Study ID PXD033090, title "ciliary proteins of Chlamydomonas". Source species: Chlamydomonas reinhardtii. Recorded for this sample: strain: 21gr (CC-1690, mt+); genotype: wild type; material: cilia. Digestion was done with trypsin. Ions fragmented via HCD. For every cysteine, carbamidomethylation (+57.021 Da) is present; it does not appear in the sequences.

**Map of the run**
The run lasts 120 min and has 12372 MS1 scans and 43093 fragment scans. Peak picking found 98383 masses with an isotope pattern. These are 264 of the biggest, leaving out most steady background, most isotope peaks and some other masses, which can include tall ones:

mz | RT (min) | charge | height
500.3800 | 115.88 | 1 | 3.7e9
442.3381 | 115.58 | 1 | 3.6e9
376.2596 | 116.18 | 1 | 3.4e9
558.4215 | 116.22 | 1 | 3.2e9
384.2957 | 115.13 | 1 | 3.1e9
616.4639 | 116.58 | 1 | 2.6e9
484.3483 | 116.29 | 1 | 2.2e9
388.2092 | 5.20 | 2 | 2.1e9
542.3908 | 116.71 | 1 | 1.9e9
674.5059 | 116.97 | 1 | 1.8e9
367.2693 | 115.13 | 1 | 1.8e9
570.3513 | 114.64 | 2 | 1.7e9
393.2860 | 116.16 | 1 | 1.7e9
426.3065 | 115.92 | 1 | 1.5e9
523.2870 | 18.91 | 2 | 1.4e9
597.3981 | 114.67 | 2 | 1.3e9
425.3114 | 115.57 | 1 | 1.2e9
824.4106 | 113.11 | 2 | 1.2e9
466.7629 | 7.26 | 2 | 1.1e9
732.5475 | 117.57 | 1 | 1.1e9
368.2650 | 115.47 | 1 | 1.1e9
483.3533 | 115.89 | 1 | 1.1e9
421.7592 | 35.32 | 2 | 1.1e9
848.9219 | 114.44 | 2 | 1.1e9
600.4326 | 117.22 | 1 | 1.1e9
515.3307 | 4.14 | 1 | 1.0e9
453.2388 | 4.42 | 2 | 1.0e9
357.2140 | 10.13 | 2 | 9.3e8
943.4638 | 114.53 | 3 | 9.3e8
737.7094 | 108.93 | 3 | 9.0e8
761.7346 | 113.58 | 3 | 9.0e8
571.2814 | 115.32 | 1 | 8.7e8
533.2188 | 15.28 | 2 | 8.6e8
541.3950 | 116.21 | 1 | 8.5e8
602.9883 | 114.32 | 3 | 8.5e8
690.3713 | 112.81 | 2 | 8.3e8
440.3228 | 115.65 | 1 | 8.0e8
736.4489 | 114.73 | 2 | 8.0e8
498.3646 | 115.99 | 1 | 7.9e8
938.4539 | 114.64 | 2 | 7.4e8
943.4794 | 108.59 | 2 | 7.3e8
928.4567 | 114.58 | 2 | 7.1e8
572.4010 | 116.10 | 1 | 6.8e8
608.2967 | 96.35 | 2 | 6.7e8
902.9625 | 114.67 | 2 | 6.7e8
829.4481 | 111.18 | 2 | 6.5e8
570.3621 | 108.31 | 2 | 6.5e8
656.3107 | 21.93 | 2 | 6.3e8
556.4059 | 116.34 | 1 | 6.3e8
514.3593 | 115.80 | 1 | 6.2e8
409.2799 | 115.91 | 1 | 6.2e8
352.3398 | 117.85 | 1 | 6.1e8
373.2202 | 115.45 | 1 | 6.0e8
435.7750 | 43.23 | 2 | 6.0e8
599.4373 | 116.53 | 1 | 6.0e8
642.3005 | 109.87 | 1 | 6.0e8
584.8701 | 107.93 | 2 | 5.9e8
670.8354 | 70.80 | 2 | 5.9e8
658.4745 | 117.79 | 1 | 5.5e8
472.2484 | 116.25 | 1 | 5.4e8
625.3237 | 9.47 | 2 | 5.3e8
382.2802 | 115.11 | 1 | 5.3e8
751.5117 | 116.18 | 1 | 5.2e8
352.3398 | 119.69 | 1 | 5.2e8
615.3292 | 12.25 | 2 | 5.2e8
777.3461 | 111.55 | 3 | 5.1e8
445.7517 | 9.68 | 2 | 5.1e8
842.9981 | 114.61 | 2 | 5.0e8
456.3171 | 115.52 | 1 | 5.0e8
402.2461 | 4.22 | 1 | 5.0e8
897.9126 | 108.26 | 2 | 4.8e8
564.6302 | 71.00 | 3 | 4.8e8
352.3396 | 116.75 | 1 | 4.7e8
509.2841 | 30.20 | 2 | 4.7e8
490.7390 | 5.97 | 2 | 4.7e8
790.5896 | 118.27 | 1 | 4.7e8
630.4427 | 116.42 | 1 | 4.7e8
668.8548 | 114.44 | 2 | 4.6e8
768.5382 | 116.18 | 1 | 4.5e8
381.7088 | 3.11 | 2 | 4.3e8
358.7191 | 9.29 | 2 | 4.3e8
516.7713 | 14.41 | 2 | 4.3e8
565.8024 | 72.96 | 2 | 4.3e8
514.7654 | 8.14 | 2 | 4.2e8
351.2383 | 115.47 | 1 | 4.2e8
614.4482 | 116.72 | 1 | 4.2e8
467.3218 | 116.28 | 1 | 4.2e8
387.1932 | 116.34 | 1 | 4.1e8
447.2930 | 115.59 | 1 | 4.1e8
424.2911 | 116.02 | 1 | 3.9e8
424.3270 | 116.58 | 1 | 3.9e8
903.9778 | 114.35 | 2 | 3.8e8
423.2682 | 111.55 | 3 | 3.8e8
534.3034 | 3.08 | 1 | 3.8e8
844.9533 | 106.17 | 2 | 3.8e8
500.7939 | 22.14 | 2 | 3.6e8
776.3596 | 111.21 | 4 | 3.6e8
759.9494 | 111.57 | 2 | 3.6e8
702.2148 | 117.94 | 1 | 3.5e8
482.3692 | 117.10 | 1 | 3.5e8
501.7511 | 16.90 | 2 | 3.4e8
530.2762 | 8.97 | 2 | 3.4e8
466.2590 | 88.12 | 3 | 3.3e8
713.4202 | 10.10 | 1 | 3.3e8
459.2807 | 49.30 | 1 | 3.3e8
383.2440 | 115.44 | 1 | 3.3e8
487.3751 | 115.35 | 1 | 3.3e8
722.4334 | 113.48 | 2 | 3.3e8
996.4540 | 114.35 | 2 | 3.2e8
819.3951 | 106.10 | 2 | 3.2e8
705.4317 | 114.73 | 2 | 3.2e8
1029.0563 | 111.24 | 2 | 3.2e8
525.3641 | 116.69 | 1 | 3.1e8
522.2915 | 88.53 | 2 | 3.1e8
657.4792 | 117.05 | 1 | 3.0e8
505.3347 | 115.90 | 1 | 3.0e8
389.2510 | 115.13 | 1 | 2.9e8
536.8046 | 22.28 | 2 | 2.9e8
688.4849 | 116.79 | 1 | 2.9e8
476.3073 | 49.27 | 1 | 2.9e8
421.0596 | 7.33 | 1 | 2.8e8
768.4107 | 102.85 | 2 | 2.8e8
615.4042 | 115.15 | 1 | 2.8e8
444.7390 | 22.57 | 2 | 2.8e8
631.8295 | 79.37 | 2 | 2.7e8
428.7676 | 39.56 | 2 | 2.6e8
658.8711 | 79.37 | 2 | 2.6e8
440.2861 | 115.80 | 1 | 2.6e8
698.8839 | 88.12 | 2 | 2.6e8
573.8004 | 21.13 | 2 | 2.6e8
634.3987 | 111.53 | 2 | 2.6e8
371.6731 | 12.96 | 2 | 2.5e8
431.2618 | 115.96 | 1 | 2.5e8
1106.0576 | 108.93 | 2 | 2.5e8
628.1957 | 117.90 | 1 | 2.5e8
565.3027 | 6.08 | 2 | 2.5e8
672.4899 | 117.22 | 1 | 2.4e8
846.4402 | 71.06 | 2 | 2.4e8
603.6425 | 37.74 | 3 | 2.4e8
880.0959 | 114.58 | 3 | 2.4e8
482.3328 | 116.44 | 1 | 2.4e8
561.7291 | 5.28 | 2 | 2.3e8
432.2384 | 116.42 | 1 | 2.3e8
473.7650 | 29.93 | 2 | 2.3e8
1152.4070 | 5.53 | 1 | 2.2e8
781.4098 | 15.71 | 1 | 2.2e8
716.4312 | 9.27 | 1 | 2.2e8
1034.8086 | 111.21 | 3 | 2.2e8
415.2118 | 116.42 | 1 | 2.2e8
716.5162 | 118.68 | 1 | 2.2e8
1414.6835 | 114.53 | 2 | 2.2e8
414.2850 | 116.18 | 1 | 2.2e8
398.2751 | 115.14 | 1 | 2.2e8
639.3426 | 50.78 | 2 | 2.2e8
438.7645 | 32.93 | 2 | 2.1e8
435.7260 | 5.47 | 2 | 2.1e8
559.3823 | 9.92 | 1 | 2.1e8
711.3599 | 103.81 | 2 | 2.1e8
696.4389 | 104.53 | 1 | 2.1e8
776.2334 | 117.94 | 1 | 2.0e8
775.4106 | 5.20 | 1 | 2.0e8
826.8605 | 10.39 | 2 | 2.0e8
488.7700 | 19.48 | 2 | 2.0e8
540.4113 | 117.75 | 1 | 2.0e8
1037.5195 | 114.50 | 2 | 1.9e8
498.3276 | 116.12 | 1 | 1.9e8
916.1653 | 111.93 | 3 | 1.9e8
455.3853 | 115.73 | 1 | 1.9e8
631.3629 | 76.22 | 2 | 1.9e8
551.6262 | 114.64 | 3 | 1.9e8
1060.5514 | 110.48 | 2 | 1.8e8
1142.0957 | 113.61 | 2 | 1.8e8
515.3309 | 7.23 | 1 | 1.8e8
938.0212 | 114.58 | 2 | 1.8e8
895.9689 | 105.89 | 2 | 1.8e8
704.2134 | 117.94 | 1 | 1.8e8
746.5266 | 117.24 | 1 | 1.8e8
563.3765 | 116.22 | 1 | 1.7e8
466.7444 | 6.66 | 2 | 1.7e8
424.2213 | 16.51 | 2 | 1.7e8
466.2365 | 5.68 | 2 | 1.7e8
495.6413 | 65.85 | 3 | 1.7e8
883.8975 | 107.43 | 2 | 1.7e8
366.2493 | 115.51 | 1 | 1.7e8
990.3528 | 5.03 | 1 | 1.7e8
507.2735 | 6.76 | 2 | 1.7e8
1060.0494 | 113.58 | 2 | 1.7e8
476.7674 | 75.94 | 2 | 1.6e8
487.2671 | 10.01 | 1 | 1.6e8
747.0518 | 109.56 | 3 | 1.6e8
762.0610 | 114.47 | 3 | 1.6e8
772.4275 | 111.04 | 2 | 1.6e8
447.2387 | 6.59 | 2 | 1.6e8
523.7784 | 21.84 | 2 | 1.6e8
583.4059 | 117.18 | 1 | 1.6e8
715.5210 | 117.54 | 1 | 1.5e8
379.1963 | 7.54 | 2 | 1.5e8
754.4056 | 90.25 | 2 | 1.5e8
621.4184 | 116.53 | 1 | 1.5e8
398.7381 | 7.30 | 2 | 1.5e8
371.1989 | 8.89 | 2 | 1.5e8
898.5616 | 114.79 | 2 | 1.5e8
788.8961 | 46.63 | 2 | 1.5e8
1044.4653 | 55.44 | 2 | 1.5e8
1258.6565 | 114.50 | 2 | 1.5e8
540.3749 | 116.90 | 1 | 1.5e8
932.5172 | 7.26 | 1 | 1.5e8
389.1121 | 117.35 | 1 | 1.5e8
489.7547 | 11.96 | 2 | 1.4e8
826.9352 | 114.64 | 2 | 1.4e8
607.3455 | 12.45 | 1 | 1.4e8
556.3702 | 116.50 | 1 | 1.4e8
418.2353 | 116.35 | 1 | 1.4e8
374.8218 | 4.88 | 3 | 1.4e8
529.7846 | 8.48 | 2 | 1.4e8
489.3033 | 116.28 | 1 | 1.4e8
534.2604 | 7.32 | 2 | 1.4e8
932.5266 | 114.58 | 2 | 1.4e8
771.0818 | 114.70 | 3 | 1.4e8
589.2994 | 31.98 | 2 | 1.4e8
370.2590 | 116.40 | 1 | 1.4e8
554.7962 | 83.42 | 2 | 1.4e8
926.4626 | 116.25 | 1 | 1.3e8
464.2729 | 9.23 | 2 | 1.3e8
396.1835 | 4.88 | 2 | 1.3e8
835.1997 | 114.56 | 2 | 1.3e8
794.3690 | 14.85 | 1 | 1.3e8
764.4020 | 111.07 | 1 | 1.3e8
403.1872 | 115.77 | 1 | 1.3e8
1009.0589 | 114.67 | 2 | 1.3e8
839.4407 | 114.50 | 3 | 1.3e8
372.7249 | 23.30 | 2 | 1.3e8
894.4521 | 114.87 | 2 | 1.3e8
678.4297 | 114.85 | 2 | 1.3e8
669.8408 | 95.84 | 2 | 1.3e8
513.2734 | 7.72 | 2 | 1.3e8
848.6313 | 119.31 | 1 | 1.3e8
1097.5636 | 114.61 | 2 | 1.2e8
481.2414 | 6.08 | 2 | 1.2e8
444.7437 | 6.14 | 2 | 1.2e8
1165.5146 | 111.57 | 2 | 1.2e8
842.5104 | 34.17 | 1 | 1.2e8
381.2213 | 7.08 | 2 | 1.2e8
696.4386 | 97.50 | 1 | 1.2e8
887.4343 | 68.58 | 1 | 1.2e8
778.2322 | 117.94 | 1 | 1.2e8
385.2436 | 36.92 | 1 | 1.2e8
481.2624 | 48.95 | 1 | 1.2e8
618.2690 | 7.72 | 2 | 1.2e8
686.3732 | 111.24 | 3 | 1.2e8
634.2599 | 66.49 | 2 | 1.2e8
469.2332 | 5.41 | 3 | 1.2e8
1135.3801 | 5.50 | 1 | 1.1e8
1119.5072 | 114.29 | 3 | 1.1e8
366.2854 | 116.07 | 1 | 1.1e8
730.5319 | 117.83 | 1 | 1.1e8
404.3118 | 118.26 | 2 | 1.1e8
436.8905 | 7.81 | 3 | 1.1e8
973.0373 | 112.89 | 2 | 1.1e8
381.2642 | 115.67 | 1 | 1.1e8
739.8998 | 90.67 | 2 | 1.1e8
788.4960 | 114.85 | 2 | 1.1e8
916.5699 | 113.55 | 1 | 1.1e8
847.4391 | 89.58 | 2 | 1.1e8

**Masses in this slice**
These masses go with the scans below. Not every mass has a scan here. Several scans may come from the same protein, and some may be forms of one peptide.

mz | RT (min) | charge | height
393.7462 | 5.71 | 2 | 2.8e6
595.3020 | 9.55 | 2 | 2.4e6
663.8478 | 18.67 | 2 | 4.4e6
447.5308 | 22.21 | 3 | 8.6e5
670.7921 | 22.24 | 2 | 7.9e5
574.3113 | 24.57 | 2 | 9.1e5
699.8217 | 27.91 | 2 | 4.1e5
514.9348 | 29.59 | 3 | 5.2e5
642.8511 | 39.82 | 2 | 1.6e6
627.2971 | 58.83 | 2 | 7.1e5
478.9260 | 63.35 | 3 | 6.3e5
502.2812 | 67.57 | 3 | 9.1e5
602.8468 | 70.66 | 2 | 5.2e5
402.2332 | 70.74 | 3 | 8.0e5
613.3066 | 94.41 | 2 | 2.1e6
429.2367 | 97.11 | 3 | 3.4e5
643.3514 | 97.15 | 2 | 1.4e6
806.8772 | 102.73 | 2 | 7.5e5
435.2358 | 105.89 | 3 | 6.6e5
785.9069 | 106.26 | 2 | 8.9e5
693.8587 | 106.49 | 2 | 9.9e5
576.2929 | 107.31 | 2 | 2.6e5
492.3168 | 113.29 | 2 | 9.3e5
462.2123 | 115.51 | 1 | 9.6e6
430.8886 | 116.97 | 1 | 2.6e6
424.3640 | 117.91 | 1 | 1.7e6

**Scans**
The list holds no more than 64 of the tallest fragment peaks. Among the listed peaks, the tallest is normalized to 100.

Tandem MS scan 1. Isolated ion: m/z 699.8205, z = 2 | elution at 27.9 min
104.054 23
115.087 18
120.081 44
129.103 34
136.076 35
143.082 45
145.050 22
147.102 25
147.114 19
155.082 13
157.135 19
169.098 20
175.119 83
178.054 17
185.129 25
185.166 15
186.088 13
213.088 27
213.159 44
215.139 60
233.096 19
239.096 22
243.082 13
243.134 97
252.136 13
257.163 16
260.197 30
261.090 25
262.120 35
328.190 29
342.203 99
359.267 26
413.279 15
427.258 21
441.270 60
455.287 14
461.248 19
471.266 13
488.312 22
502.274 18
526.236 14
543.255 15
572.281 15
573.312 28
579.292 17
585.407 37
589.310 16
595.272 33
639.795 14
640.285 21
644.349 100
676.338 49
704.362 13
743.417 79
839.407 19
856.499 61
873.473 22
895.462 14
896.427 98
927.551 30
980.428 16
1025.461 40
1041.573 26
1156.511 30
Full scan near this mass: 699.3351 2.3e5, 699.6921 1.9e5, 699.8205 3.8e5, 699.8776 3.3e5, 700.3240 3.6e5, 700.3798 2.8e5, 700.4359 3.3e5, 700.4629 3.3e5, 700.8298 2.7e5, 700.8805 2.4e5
Top hit: LEMEGYSQAQSR 0.99
Source protein: Uncharacterized protein (CHLRE_06g268800v5, A0A2K3DN83)
Explained peaks: imm(M) 104.054, imm(Y) 136.076, y1 175.119, a2 215.139, b2 243.134, y4 461.248, y5-NH3 572.281, y5 589.310, y6 676.338, y7 839.407, y8 896.427, y9 1025.461, y10 1156.511

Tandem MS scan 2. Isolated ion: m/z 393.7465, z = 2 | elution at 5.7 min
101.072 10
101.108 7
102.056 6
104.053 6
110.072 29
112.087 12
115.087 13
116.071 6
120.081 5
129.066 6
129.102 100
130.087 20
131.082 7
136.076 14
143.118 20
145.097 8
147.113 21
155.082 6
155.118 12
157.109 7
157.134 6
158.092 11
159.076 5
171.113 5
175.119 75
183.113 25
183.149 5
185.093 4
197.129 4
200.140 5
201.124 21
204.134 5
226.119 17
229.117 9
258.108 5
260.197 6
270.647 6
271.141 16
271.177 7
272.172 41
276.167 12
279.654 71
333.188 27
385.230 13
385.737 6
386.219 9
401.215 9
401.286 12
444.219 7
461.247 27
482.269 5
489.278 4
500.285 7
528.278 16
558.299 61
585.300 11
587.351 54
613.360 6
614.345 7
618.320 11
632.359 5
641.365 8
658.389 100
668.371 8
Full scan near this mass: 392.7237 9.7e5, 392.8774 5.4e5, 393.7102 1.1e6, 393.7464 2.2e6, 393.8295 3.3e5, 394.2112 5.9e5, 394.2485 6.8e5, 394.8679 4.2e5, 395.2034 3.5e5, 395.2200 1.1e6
Top hit: KAGEILR 0.90
Source protein: Uncharacterized protein (CHLRE_06g268800v5, A0A2K3DN83)
Explained peaks: a1 101.108, imm(E) 102.056, imm(R-NH3) 112.087, y1-H2O 157.109, y1-NH3 158.092, y1 175.119, b2-NH3 183.113, b4-NH3++ 185.093, b2 200.140, AGE internal 258.108, y2-NH3 271.177, precursor-NH3++ 385.230, y3 401.286, y5 587.351, y6-NH3 641.365, y6 658.389

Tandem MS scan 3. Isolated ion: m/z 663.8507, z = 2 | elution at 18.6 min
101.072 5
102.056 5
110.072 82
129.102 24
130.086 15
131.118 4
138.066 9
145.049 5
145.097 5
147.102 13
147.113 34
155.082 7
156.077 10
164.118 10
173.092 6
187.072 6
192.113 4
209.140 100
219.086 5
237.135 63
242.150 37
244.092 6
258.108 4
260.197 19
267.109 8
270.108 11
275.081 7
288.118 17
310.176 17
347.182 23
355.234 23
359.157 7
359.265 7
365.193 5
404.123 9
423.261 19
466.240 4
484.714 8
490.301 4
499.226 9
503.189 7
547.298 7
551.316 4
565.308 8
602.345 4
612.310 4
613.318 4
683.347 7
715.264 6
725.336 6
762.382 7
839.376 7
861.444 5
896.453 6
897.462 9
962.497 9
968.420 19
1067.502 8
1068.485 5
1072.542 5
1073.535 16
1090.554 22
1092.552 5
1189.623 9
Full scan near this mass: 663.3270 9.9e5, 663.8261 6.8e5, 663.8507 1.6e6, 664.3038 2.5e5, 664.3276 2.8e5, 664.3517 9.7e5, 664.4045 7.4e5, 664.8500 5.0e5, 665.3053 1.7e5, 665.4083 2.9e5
Top hit: HVQTVCNEVLK 0.90
Source protein: Uncharacterized protein (CHLRE_06g268800v5, A0A2K3DN83)
Explained peaks: imm(Q) 101.072, imm(E) 102.056, imm(H) 110.072, y1-H2O 129.102, y1-NH3 130.086, y1 147.113, a2 209.140, b2 237.135, NE internal 244.092, y2 260.197, CN internal 275.081, b3-H2O 347.182, y3 359.265, b3 365.193, CNE internal 404.123, b4 466.240, b8++ 484.714, VCNE internal 503.189, b5-H2O 547.298, b5 565.308, y5 602.345, b6 725.336, y6 762.382, b7 839.376, y7 861.444, y8 962.497, b8 968.420, b9 1067.502, y9-H2O 1072.542, y9-NH3 1073.535, y9 1090.554, y10 1189.623

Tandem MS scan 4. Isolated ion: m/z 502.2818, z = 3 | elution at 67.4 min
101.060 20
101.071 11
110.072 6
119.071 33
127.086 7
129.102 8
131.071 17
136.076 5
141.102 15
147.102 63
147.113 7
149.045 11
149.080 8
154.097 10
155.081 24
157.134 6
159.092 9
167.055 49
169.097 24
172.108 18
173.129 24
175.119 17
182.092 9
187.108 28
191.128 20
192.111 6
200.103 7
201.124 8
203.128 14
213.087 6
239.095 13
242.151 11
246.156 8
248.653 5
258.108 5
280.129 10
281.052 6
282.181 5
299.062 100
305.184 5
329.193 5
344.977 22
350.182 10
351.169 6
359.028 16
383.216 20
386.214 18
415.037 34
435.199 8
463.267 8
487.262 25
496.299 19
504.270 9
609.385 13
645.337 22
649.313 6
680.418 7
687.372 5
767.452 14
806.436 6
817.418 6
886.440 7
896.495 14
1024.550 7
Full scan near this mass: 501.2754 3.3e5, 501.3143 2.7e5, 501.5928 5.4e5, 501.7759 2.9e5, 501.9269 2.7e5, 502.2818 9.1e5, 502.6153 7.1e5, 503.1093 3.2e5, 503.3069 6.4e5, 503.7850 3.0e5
Top hit: QAPALQESALLHAR 0.99
Source protein: Uncharacterized protein (CHLRE_06g268800v5, A0A2K3DN83)
Explained peaks: a1 101.071, imm(H) 110.072, a2 172.108, y1 175.119, b2-H2O 182.092, y3++ 192.111, b2 200.103, y2 246.156, y4++ 248.653, b3-NH3 280.129, PAL internal 282.181, b4-H2O 350.182, b4-NH3 351.169, y3 383.216, b5-H2O 463.267, y4 496.299, y9-NH3++ 504.270, y5 609.385, y6 680.418, y7 767.452, y8 896.495, y9 1024.550
Likely co-fragmented peptide: DRYPLTASLTGPGR/3 at m/z 501.93, with y3 329.193, y4 386.214, b3 435.199, y5 487.262, b5 645.337, b7 817.418

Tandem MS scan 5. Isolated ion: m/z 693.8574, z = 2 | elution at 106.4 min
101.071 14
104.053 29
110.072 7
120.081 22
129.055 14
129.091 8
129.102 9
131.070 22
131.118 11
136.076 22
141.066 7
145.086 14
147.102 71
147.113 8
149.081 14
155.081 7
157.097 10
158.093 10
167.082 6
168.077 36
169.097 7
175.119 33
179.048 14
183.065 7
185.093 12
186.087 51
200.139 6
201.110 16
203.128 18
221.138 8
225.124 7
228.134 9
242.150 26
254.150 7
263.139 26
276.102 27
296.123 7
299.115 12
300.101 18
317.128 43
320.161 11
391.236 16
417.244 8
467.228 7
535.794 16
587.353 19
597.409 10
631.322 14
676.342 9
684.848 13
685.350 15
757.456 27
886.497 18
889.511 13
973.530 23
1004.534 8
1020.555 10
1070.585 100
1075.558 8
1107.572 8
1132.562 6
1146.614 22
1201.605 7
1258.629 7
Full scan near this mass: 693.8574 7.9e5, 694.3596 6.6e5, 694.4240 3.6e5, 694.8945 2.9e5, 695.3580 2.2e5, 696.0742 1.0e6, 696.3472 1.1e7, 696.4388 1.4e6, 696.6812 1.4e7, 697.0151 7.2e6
Top hit: QGMPSEGLGLLER 0.99
Source protein: Uncharacterized protein (CHLRE_06g268800v5, A0A2K3DN83)
Explained peaks: a1 101.071, imm(M) 104.053, PS-CO internal 157.097, a2 158.093, PS-H2O internal 167.082, b2-H2O 168.077, y1 175.119, PS internal 185.093, b2 186.087, GLG internal 228.134, b3-H2O 299.115, b3-NH3 300.101, b3 317.128, y3 417.244, y10++ 535.794, y5 587.353, precursor-H2O++ 684.848, precursor-H2O++ isotope 685.350, y7 757.456, y8 886.497, y9 973.530, y10 1070.585
Likely co-fragmented peptide: IQAADYEPLLVR/2 at m/z 694.38, with b2 242.150, y5 597.409, y7 889.511, y8 1004.534, y10 1146.614

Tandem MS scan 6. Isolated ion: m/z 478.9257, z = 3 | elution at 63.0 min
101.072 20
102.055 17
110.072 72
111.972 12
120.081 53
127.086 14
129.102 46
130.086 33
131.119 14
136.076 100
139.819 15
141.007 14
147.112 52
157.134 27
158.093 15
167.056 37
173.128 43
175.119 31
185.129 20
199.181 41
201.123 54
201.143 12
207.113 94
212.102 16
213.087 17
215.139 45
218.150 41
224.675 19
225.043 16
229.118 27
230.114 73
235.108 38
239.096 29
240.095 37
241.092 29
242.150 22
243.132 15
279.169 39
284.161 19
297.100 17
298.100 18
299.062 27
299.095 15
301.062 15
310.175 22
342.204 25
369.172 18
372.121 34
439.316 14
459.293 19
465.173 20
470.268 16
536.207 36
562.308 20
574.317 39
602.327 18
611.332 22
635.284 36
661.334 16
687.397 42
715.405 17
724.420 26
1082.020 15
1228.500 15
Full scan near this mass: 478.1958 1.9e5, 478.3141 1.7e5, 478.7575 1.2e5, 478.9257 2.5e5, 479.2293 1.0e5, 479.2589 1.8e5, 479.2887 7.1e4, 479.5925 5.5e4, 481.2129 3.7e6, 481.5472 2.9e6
Top hit: VPDHDAIIDLQAK 0.99
Source protein: Uncharacterized protein (CHLRE_06g268800v5, A0A2K3DN83)
Explained peaks: imm(Q) 101.072, imm(H) 110.072, y1-H2O 129.102, y1-NH3 130.086, y1 147.112, y2-NH3 201.123, y2 218.150, a3 284.161, IID internal 342.204, y4 459.293, PDHD internal 465.173, PDHDA internal 536.207, y10++ 562.308, y5 574.317, b6 635.284, y6 687.397

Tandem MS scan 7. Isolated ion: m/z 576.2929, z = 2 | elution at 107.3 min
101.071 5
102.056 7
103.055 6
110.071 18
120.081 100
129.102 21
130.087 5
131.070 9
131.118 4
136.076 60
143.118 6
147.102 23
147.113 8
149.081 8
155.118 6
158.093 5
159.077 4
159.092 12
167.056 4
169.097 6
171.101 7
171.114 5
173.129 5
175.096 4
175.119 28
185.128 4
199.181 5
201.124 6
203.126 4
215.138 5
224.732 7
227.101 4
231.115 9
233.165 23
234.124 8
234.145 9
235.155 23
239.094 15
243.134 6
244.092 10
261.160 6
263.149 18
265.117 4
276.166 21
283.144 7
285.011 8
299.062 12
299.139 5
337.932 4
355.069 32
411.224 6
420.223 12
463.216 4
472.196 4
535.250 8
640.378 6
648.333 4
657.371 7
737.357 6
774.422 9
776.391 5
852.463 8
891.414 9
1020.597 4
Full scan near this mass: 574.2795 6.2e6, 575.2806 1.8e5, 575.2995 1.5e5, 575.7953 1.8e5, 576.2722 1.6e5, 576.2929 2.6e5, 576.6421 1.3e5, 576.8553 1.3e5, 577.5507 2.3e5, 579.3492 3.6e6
Top hit: LFDQLDWSK 0.99
Source protein: EF-hand domain-containing protein (CHLRE_06g306750v5, A0A2K3DRE3)
Explained peaks: imm(Q) 101.071, imm(F) 120.081, y1-H2O 129.102, y1-NH3 130.087, y1 147.113, imm(W) 159.092, a2 233.165, y2 234.145, b2 261.160, y3 420.223, y4 535.250, y5 648.333, y6 776.391, y7 891.414

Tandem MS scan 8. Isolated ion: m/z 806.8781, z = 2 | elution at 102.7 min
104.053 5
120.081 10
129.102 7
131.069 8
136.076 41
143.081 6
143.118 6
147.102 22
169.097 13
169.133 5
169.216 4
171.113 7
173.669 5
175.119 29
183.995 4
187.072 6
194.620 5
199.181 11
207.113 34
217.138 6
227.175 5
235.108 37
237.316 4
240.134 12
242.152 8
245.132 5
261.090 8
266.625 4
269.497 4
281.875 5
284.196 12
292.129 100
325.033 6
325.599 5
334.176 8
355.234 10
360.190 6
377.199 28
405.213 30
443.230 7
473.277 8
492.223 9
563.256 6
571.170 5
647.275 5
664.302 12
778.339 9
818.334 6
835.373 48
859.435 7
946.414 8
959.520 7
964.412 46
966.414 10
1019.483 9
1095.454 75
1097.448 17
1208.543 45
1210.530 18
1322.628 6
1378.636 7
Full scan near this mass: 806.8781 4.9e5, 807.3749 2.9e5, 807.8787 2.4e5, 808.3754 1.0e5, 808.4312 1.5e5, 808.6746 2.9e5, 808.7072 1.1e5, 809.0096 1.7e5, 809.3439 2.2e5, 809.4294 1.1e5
Top hit: AYGLLMEGNTADAMR 0.99
Source protein: Uncharacterized protein (CHLRE_06g268800v5, A0A2K3DN83)
Explained peaks: imm(M) 104.053, imm(Y) 136.076, GL-CO internal 143.118, GL internal 171.113, y1 175.119, EG internal 187.072, LL-CO internal 199.181, a2 207.113, LM-CO internal 217.138, LL internal 227.175, b2 235.108, LM internal 245.132, ME internal 261.090, GLL internal 284.196, b3 292.129, YGL internal 334.176, y3 377.199, b4 405.213, y4 492.223, y5 563.256, y6-NH3 647.275, y6 664.302, y8 835.373, y9 964.412, y10 1095.454, y11 1208.543, y13 1378.636

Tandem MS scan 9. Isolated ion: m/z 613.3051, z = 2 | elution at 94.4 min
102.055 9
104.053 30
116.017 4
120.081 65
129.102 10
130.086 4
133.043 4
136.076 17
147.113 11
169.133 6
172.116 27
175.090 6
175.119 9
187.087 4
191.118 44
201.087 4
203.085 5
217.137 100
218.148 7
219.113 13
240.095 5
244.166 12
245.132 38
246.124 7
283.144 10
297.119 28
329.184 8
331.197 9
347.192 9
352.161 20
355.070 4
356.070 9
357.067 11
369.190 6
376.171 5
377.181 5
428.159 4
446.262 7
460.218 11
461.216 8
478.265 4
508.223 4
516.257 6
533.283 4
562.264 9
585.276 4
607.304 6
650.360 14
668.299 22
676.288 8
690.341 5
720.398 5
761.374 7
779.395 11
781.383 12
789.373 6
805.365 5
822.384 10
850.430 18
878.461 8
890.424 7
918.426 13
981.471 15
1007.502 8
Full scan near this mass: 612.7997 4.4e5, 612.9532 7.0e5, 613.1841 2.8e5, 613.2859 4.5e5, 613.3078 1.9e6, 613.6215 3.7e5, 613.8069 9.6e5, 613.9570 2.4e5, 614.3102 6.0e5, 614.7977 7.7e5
Top hit: AFESALEFSPK 0.90
Source protein: Uncharacterized protein (CHLRE_06g268800v5, A0A2K3DN83)
Explained peaks: imm(E) 102.055, imm(F) 120.081, y1-H2O 129.102, y1-NH3 130.086, y1 147.113, a2 191.118, b2 219.113, y2 244.166, y3 331.197, y4 478.265, y5 607.304, y6 720.398, y8 878.461, y9 1007.502

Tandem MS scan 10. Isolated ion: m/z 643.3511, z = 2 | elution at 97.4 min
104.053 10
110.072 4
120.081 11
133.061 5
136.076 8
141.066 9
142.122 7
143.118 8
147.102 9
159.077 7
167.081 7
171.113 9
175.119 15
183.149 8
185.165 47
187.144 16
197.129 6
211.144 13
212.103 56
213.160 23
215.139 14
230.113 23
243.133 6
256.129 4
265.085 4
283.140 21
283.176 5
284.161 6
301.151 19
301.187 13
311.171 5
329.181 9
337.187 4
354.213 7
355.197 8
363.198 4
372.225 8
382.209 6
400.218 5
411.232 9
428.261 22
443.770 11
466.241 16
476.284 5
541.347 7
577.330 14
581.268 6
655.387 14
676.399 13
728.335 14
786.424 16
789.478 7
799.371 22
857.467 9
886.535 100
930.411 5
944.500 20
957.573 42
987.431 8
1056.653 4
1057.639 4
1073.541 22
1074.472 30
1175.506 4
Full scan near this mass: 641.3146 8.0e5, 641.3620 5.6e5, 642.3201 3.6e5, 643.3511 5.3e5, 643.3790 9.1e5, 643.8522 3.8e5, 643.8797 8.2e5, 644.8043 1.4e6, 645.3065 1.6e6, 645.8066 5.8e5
Top hit: VLESAMNLPGVR 0.99
Source protein: Uncharacterized protein (CHLRE_06g268800v5, A0A2K3DN83)
Explained peaks: imm(M) 104.053, y1 175.119, a2 185.165, b2 213.160, NLPG internal 382.209, y4 428.261, y5 541.347, y6 655.387, b7-NH3 728.335, y7 786.424, y8 857.467, y9 944.500, y10 1073.541
Likely co-fragmented peptide: GTAVAPLVTLSTR/2 at m/z 643.38, with b2 159.077, b3 230.113, b4 329.181, y3 363.198, b5 400.218, y4 476.284, y5 577.330, y6 676.399, y7 789.478, y8 886.535, y9 957.573

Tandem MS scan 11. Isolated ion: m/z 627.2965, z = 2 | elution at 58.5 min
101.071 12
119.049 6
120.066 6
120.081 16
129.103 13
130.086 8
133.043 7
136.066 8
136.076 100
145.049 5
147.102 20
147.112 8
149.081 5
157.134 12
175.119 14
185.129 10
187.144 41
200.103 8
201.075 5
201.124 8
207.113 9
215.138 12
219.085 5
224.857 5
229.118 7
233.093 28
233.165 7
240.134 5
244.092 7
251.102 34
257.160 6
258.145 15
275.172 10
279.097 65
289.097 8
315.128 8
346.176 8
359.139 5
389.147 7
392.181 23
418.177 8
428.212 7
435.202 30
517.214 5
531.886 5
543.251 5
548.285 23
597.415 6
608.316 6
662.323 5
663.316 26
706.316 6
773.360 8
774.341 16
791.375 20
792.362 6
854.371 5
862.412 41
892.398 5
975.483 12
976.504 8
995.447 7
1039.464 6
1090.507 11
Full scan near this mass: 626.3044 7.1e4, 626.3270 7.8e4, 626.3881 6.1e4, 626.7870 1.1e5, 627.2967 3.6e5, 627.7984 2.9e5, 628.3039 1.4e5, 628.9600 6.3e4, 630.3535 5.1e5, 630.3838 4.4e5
Top hit: YDLAQDLCQK 0.99
Source protein: Uncharacterized protein (CHLRE_06g268800v5, A0A2K3DN83)
Explained peaks: imm(Q) 101.071, y1-H2O 129.103, y1-NH3 130.086, imm(C(cam)) 133.043, imm(Y) 136.076, y1 147.112, LA-CO internal 157.134, LA internal 185.129, AQ internal 200.103, DL-CO internal 201.124, DL internal 229.118, QD internal 244.092, a2 251.102, y2-H2O 257.160, y2-NH3 258.145, y2 275.172, b2 279.097, CQ internal 289.097, AQD internal 315.128, DLC internal 389.147, b3 392.181, y3-NH3 418.177, DLAQ internal 428.212, y3 435.202, y4 548.285, y5 663.316, b6 706.316, y6-H2O 773.360, y6-NH3 774.341, y6 791.375, y7 862.412, y8 975.483, y9 1090.507

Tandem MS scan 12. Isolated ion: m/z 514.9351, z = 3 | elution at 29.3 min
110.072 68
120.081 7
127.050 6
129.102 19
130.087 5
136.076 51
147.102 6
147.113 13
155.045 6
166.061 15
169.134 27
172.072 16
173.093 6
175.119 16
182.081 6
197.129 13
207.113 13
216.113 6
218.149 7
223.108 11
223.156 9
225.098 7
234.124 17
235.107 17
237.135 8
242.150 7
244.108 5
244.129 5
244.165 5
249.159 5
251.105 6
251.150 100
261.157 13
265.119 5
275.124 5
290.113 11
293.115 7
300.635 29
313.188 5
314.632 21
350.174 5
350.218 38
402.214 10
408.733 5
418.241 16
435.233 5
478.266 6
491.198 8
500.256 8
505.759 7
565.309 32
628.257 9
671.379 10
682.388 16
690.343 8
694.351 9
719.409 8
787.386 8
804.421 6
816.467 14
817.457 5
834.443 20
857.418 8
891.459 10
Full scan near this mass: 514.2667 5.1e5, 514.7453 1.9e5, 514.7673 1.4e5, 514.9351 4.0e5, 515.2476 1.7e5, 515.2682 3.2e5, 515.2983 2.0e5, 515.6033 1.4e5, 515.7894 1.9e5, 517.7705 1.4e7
Top hit: HHDTHVPSMLAVAK 0.99
Source protein: Uncharacterized protein (CHLRE_06g268800v5, A0A2K3DN83)
Explained peaks: imm(H) 110.072, y1-H2O 129.102, y1-NH3 130.087, y1 147.113, y2 218.149, b2 275.124, b5++ 314.632, y8++ 408.733, b4 491.198, b5 628.257, y7 719.409, y8 816.467
Likely co-fragmented peptide: GNYEFGVSR/2 at m/z 514.74, with b2 172.072, y1 175.119, y4 418.241, y5 565.309, y6 694.351, y7 857.418

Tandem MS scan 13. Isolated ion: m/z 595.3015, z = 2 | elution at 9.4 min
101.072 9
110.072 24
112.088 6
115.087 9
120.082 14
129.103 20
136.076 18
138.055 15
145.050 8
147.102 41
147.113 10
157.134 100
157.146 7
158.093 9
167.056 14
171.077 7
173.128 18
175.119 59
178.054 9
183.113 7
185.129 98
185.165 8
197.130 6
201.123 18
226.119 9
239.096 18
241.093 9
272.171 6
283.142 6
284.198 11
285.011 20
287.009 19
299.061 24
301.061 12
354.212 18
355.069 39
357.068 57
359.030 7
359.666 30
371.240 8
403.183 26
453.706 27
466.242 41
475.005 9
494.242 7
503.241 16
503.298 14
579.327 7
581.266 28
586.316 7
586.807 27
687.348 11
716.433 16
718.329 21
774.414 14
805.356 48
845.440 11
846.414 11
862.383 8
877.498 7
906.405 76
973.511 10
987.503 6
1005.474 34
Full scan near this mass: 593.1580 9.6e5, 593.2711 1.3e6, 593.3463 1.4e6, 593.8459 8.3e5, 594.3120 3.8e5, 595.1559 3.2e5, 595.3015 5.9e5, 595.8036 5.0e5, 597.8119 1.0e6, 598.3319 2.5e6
Top hit: ALVTSHDYQR 0.99
Source protein: Uncharacterized protein (CHLRE_06g268800v5, A0A2K3DN83)
Explained peaks: imm(Q) 101.072, imm(H) 110.072, imm(R-NH3) 112.088, imm(Y) 136.076, a2 157.134, y1-NH3 158.093, VT-CO internal 173.128, y1 175.119, VT-H2O internal 183.113, b2 185.129, VT internal 201.123, b3 284.198, y5++ 359.666, y6++ 403.183, y7++ 453.706, y3 466.242, y8-H2O++ 494.242, y8++ 503.241, y4 581.266, y5 718.329, y6 805.356, y7 906.405, y8 1005.474

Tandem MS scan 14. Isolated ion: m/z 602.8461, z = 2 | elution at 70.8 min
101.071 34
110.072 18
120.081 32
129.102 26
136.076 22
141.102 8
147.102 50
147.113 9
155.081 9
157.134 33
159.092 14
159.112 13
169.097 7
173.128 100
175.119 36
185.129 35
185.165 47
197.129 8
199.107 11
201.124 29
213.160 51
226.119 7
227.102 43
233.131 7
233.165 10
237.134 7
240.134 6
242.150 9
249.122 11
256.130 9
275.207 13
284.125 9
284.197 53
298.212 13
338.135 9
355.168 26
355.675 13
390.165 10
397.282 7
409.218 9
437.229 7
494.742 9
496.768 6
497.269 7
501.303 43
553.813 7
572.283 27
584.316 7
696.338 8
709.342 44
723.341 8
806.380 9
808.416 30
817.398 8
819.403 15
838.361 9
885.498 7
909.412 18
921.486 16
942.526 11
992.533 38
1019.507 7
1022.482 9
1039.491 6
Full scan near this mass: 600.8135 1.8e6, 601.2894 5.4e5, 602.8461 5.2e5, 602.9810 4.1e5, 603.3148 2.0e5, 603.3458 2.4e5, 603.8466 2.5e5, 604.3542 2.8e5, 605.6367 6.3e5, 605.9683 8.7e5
Top hit: VLALVHYYAR 0.99
Source protein: Uncharacterized protein (CHLRE_06g268800v5, A0A2K3DN83)
Explained peaks: imm(H) 110.072, imm(Y) 136.076, y1 175.119, a2 185.165, b2 213.160, b3 284.197, LAL internal 298.212, b4 397.282, y3 409.218, y8++ 496.768, y8++ isotope 497.269, y4 572.283, y5 709.342, y6 808.416, y7 921.486, y8 992.533

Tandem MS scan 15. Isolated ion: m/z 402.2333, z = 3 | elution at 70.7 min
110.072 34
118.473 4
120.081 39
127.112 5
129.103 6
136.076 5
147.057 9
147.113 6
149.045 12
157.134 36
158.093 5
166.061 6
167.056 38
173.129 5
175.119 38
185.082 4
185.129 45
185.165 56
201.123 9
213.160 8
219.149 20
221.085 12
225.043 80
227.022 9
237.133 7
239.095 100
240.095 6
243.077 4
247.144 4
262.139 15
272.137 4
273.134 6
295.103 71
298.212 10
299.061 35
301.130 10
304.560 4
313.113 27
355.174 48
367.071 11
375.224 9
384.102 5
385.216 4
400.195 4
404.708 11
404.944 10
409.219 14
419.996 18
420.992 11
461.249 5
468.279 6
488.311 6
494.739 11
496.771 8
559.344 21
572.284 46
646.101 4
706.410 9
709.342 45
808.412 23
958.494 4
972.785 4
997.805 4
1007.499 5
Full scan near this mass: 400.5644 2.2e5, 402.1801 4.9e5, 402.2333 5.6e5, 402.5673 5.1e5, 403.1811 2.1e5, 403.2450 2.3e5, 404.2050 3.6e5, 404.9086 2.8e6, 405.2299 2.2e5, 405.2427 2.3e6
Same neutral mass as scan 14, in a different charge state and at about the same time. The peaks in common include scan 14's b2, y1, y3, y4, y5, y6 and y8++.
Top hit: VLALVHYYAR 0.99
Source protein: Uncharacterized protein (CHLRE_06g268800v5, A0A2K3DN83)
Explained peaks: imm(H) 110.072, imm(Y) 136.076, y1-NH3 158.093, y1 175.119, a2 185.165, b2 213.160, LAL internal 298.212, y5++ 355.174, VHY internal 400.195, y6++ 404.708, y3 409.219, y7++ 461.249, y8++ 496.771, y4 572.284, y5 709.342, y6 808.412

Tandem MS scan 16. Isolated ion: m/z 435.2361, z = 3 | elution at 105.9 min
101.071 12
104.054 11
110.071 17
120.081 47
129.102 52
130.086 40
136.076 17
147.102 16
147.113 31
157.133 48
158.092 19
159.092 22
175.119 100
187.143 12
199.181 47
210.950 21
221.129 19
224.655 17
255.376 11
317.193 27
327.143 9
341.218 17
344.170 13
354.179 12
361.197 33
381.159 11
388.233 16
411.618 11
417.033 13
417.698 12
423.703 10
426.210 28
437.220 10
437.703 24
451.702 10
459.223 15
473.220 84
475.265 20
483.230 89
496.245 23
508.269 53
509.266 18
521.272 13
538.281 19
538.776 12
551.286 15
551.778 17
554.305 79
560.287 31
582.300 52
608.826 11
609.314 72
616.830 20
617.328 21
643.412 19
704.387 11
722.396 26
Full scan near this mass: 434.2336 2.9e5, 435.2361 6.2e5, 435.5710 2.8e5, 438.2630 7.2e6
Top hit: RPGDGVLTFWR 0.99
Source protein: Uncharacterized protein (CHLRE_06g268800v5, A0A2K3DN83)
Explained peaks: imm(F) 120.081, y1-NH3 158.092, imm(W) 159.092, y1 175.119, y2-NH3 344.170, y2 361.197, b4 426.210, b5 483.230, y3 508.269, a6 554.305, b6 582.300, y4 609.314, y5-H2O 704.387, y5 722.396

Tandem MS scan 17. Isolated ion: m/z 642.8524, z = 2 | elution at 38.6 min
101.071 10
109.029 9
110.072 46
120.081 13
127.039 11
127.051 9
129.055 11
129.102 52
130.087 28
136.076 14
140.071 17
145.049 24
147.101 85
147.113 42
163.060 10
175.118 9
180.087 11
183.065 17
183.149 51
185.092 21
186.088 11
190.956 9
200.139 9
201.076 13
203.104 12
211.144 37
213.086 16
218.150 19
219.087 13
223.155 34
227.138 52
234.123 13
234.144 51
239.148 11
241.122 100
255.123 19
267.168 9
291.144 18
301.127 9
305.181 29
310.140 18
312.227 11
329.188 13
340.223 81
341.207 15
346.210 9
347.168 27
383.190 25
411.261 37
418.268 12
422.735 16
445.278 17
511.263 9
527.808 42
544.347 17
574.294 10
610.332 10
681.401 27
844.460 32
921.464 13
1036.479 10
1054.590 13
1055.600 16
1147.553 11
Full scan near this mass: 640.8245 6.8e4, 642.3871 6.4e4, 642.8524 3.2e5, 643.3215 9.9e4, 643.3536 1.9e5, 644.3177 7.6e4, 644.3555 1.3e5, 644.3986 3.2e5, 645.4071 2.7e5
Top hit: ETPLYHVVQAK 0.99
Source protein: Uncharacterized protein (CHLRE_06g268800v5, A0A2K3DN83)
Explained peaks: imm(Q) 101.071, imm(H) 110.072, y1-H2O 129.102, y1-NH3 130.087, imm(Y) 136.076, y1 147.113, y2-H2O 200.139, a2 203.104, b2-H2O 213.086, y2 218.150, b3-H2O 310.140, y3-NH3 329.188, y6++ 341.207, y3 346.210, y7++ 422.735, y4 445.278, y9++ 527.808, y5 544.347, PLYHV internal 610.332, y6 681.401, y7 844.460, y9 1054.590, y9 isotope 1055.600

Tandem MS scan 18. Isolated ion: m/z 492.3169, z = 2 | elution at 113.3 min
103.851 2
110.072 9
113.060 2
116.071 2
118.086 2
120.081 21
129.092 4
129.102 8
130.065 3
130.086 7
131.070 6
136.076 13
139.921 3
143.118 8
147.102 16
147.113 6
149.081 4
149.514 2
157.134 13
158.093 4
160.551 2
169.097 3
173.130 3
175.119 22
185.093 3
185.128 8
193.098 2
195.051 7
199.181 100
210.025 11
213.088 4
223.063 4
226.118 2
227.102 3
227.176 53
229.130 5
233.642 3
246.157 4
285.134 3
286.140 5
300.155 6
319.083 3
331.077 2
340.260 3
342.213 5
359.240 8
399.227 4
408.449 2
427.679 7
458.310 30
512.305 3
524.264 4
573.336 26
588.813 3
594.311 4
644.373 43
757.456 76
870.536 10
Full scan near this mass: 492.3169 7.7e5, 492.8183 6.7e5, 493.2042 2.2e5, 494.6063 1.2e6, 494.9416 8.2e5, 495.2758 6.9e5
Top hit: LLLADVLAR 0.99
Source protein: Uncharacterized protein (CHLRE_06g268800v5, A0A2K3DN83)
Explained peaks: LA-CO internal 157.134, y1-NH3 158.093, y1 175.119, LA internal 185.128, a2 199.181, b2 227.176, y2-NH3 229.130, y2 246.157, ADV internal 286.140, LAD internal 300.155, b3 340.260, y3-NH3 342.213, y3 359.240, y4 458.310, y5 573.336, y6 644.373, y7 757.456, y8 870.536

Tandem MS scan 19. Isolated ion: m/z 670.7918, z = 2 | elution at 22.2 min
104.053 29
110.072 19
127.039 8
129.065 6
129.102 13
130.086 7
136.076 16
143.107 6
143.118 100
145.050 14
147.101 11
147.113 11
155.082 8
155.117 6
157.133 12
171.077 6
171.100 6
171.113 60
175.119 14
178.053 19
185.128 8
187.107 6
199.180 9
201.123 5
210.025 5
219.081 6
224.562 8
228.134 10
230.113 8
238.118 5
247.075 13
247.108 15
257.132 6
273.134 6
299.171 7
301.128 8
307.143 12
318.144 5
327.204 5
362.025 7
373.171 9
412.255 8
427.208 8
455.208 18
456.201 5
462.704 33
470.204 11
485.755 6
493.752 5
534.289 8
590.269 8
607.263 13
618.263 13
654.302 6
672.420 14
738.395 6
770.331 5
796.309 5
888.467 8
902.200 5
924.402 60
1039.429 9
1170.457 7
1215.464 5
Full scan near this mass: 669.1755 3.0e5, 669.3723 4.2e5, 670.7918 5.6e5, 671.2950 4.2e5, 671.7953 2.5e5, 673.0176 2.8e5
Top hit: AVMDPGYHYCK 0.99
Source protein: Uncharacterized protein (CHLRE_06g268800v5, A0A2K3DN83)
Explained peaks: imm(M) 104.053, imm(H) 110.072, y1-H2O 129.102, y1-NH3 130.086, imm(Y) 136.076, a2 143.118, y1 147.113, PG internal 155.082, b2 171.113, MD-CO internal 219.081, MD internal 247.075, YH-CO internal 273.134, YH internal 301.128, y2 307.143, PGY internal 318.144, y7++ 462.704, y3 470.204, y4 607.263, PGYHY internal 618.263, y5 770.331, y7 924.402, y8 1039.429, y9 1170.457

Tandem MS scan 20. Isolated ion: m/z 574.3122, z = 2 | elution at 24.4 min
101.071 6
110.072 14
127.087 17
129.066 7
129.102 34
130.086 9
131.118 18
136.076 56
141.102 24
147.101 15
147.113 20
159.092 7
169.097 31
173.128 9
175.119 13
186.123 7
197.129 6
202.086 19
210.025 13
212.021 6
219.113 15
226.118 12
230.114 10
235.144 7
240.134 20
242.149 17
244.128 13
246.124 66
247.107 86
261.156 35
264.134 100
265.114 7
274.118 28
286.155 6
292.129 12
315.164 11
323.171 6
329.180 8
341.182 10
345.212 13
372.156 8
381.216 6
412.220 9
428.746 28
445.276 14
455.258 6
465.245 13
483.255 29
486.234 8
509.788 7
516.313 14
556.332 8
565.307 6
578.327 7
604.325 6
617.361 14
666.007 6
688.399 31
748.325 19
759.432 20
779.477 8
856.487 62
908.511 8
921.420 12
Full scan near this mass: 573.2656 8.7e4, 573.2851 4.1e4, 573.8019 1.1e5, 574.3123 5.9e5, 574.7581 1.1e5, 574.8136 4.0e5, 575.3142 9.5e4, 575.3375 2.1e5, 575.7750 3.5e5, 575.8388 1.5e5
Top hit: QYPAATAAINK 0.99
Source protein: Uncharacterized protein (CHLRE_06g268800v5, A0A2K3DN83)
Explained peaks: a1 101.071, y1-H2O 129.102, y1-NH3 130.086, imm(Y) 136.076, PA-CO internal 141.102, y1 147.113, PA internal 169.097, PAA internal 240.134, y2-NH3 244.128, y2 261.156, a2 264.134, b2-H2O 274.118, b2 292.129, AATA internal 315.164, PAAT internal 341.182, b3-NH3 372.156, PAATA internal 412.220, y9++ 428.746, y4 445.276, PAATAA internal 483.255, y5 516.313, precursor-H2O++ 565.307, y6 617.361, y7 688.399, y8 759.432, y9 856.487

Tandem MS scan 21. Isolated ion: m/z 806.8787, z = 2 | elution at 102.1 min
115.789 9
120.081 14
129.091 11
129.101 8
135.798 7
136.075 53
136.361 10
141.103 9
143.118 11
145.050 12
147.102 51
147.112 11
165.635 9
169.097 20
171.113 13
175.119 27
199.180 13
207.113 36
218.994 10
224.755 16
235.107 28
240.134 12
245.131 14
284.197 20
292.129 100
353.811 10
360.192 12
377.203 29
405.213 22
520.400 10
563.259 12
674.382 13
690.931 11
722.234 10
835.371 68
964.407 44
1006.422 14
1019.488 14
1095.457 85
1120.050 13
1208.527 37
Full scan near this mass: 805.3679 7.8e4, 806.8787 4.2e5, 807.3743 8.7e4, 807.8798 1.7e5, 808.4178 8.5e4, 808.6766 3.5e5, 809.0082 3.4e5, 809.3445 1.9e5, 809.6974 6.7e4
Same precursor as scan 8. The peaks in common include that scan's b3, b4, y1, y5, y8, y9, y10 and y11.
Top hit: AYGLLMEGNTADAMR 0.99
Source protein: Uncharacterized protein (CHLRE_06g268800v5, A0A2K3DN83)
Explained peaks: imm(Y) 136.075, GL-CO internal 143.118, GL internal 171.113, y1 175.119, a2 207.113, b2 235.107, LM internal 245.131, GLL internal 284.197, b3 292.129, b4 405.213, y5 563.259, y8 835.371, y9 964.407, y10 1095.457, y11 1208.527

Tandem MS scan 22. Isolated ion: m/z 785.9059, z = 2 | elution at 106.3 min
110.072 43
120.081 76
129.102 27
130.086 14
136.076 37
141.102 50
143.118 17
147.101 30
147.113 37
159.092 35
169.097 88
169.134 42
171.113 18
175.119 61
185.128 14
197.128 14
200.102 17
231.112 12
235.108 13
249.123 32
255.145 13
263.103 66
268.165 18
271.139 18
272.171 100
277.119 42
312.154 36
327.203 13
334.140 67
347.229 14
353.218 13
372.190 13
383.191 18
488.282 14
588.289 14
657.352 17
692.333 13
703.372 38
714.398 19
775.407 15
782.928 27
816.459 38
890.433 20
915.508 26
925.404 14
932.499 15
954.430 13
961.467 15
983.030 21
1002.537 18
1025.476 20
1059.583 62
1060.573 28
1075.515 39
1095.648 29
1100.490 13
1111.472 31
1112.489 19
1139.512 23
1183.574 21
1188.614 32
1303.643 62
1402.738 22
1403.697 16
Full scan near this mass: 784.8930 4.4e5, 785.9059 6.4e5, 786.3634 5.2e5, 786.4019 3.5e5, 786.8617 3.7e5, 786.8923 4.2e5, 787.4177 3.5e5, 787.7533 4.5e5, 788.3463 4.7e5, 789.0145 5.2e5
Top hit: APVDEGSVLSQALER 0.99
Source protein: EF-hand domain-containing protein (CHLRE_06g306750v5, A0A2K3DRE3)
Explained peaks: a2 141.102, b2 169.097, y1 175.119, b3 268.165, PVD internal 312.154, b4 383.191, y4 488.282, y6 703.372, y7 816.459, y8 915.508, y10 1059.583, y11 1188.614, y12 1303.643, y13 1402.738

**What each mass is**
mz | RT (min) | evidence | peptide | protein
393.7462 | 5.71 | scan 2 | KAGEILR | Uncharacterized protein (A0A2K3DN83)
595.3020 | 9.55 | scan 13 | ALVTSHDYQR | Uncharacterized protein (A0A2K3DN83)
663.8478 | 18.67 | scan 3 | HVQTVCNEVLK | Uncharacterized protein (A0A2K3DN83)
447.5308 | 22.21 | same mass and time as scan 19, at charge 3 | AVMDPGYHYCK | Uncharacterized protein (A0A2K3DN83)
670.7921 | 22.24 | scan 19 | AVMDPGYHYCK | Uncharacterized protein (A0A2K3DN83)
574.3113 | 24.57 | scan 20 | QYPAATAAINK | Uncharacterized protein (A0A2K3DN83)
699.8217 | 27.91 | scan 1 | LEMEGYSQAQSR | Uncharacterized protein (A0A2K3DN83)
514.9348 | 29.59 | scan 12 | HHDTHVPSMLAVAK | Uncharacterized protein (A0A2K3DN83)
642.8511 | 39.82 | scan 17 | ETPLYHVVQAK | Uncharacterized protein (A0A2K3DN83)
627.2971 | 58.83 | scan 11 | YDLAQDLCQK | Uncharacterized protein (A0A2K3DN83)
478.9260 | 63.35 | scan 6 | VPDHDAIIDLQAK | Uncharacterized protein (A0A2K3DN83)
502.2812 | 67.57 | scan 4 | QAPALQESALLHAR | Uncharacterized protein (A0A2K3DN83)
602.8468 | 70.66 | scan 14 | VLALVHYYAR | Uncharacterized protein (A0A2K3DN83)
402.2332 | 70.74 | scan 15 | VLALVHYYAR | Uncharacterized protein (A0A2K3DN83)
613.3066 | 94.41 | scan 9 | AFESALEFSPK | Uncharacterized protein (A0A2K3DN83)
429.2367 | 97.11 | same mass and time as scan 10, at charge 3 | VLESAMNLPGVR | Uncharacterized protein (A0A2K3DN83)
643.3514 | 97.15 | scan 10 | VLESAMNLPGVR | Uncharacterized protein (A0A2K3DN83)
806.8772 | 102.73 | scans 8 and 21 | AYGLLMEGNTADAMR | Uncharacterized protein (A0A2K3DN83)
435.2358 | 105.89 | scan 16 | RPGDGVLTFWR | Uncharacterized protein (A0A2K3DN83)
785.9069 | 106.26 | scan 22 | APVDEGSVLSQALER | EF-hand domain-containing protein (A0A2K3DRE3)
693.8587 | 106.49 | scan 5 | QGMPSEGLGLLER | Uncharacterized protein (A0A2K3DN83)
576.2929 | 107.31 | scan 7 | LFDQLDWSK | EF-hand domain-containing protein (A0A2K3DRE3)
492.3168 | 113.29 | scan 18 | LLLADVLAR | Uncharacterized protein (A0A2K3DN83)
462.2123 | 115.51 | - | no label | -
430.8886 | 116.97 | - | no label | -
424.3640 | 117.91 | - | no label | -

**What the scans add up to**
- Scans 1, 2, 3, 4, 5, 6, 8, 9, 10, 11, 12, 13, 14, 15, 16, 17, 18, 19, 20 and 21: 18 peptides of Uncharacterized protein (CHLRE_06g268800v5, A0A2K3DN83). These scans cover residues 5-14, 20-30, 32-57, 85-97, 447-459, 526-539, 553-559, 600-610, 624-635, 663-671, 789-799, 810-819, 852-862, 895-906, 963-976, 1069-1079 and 1252-1261 of its 1355 residues.
- Scans 7 and 22: 2 peptides of EF-hand domain-containing protein (CHLRE_06g306750v5, A0A2K3DRE3). These scans cover residues 8-22 and 191-199 of its 307 residues.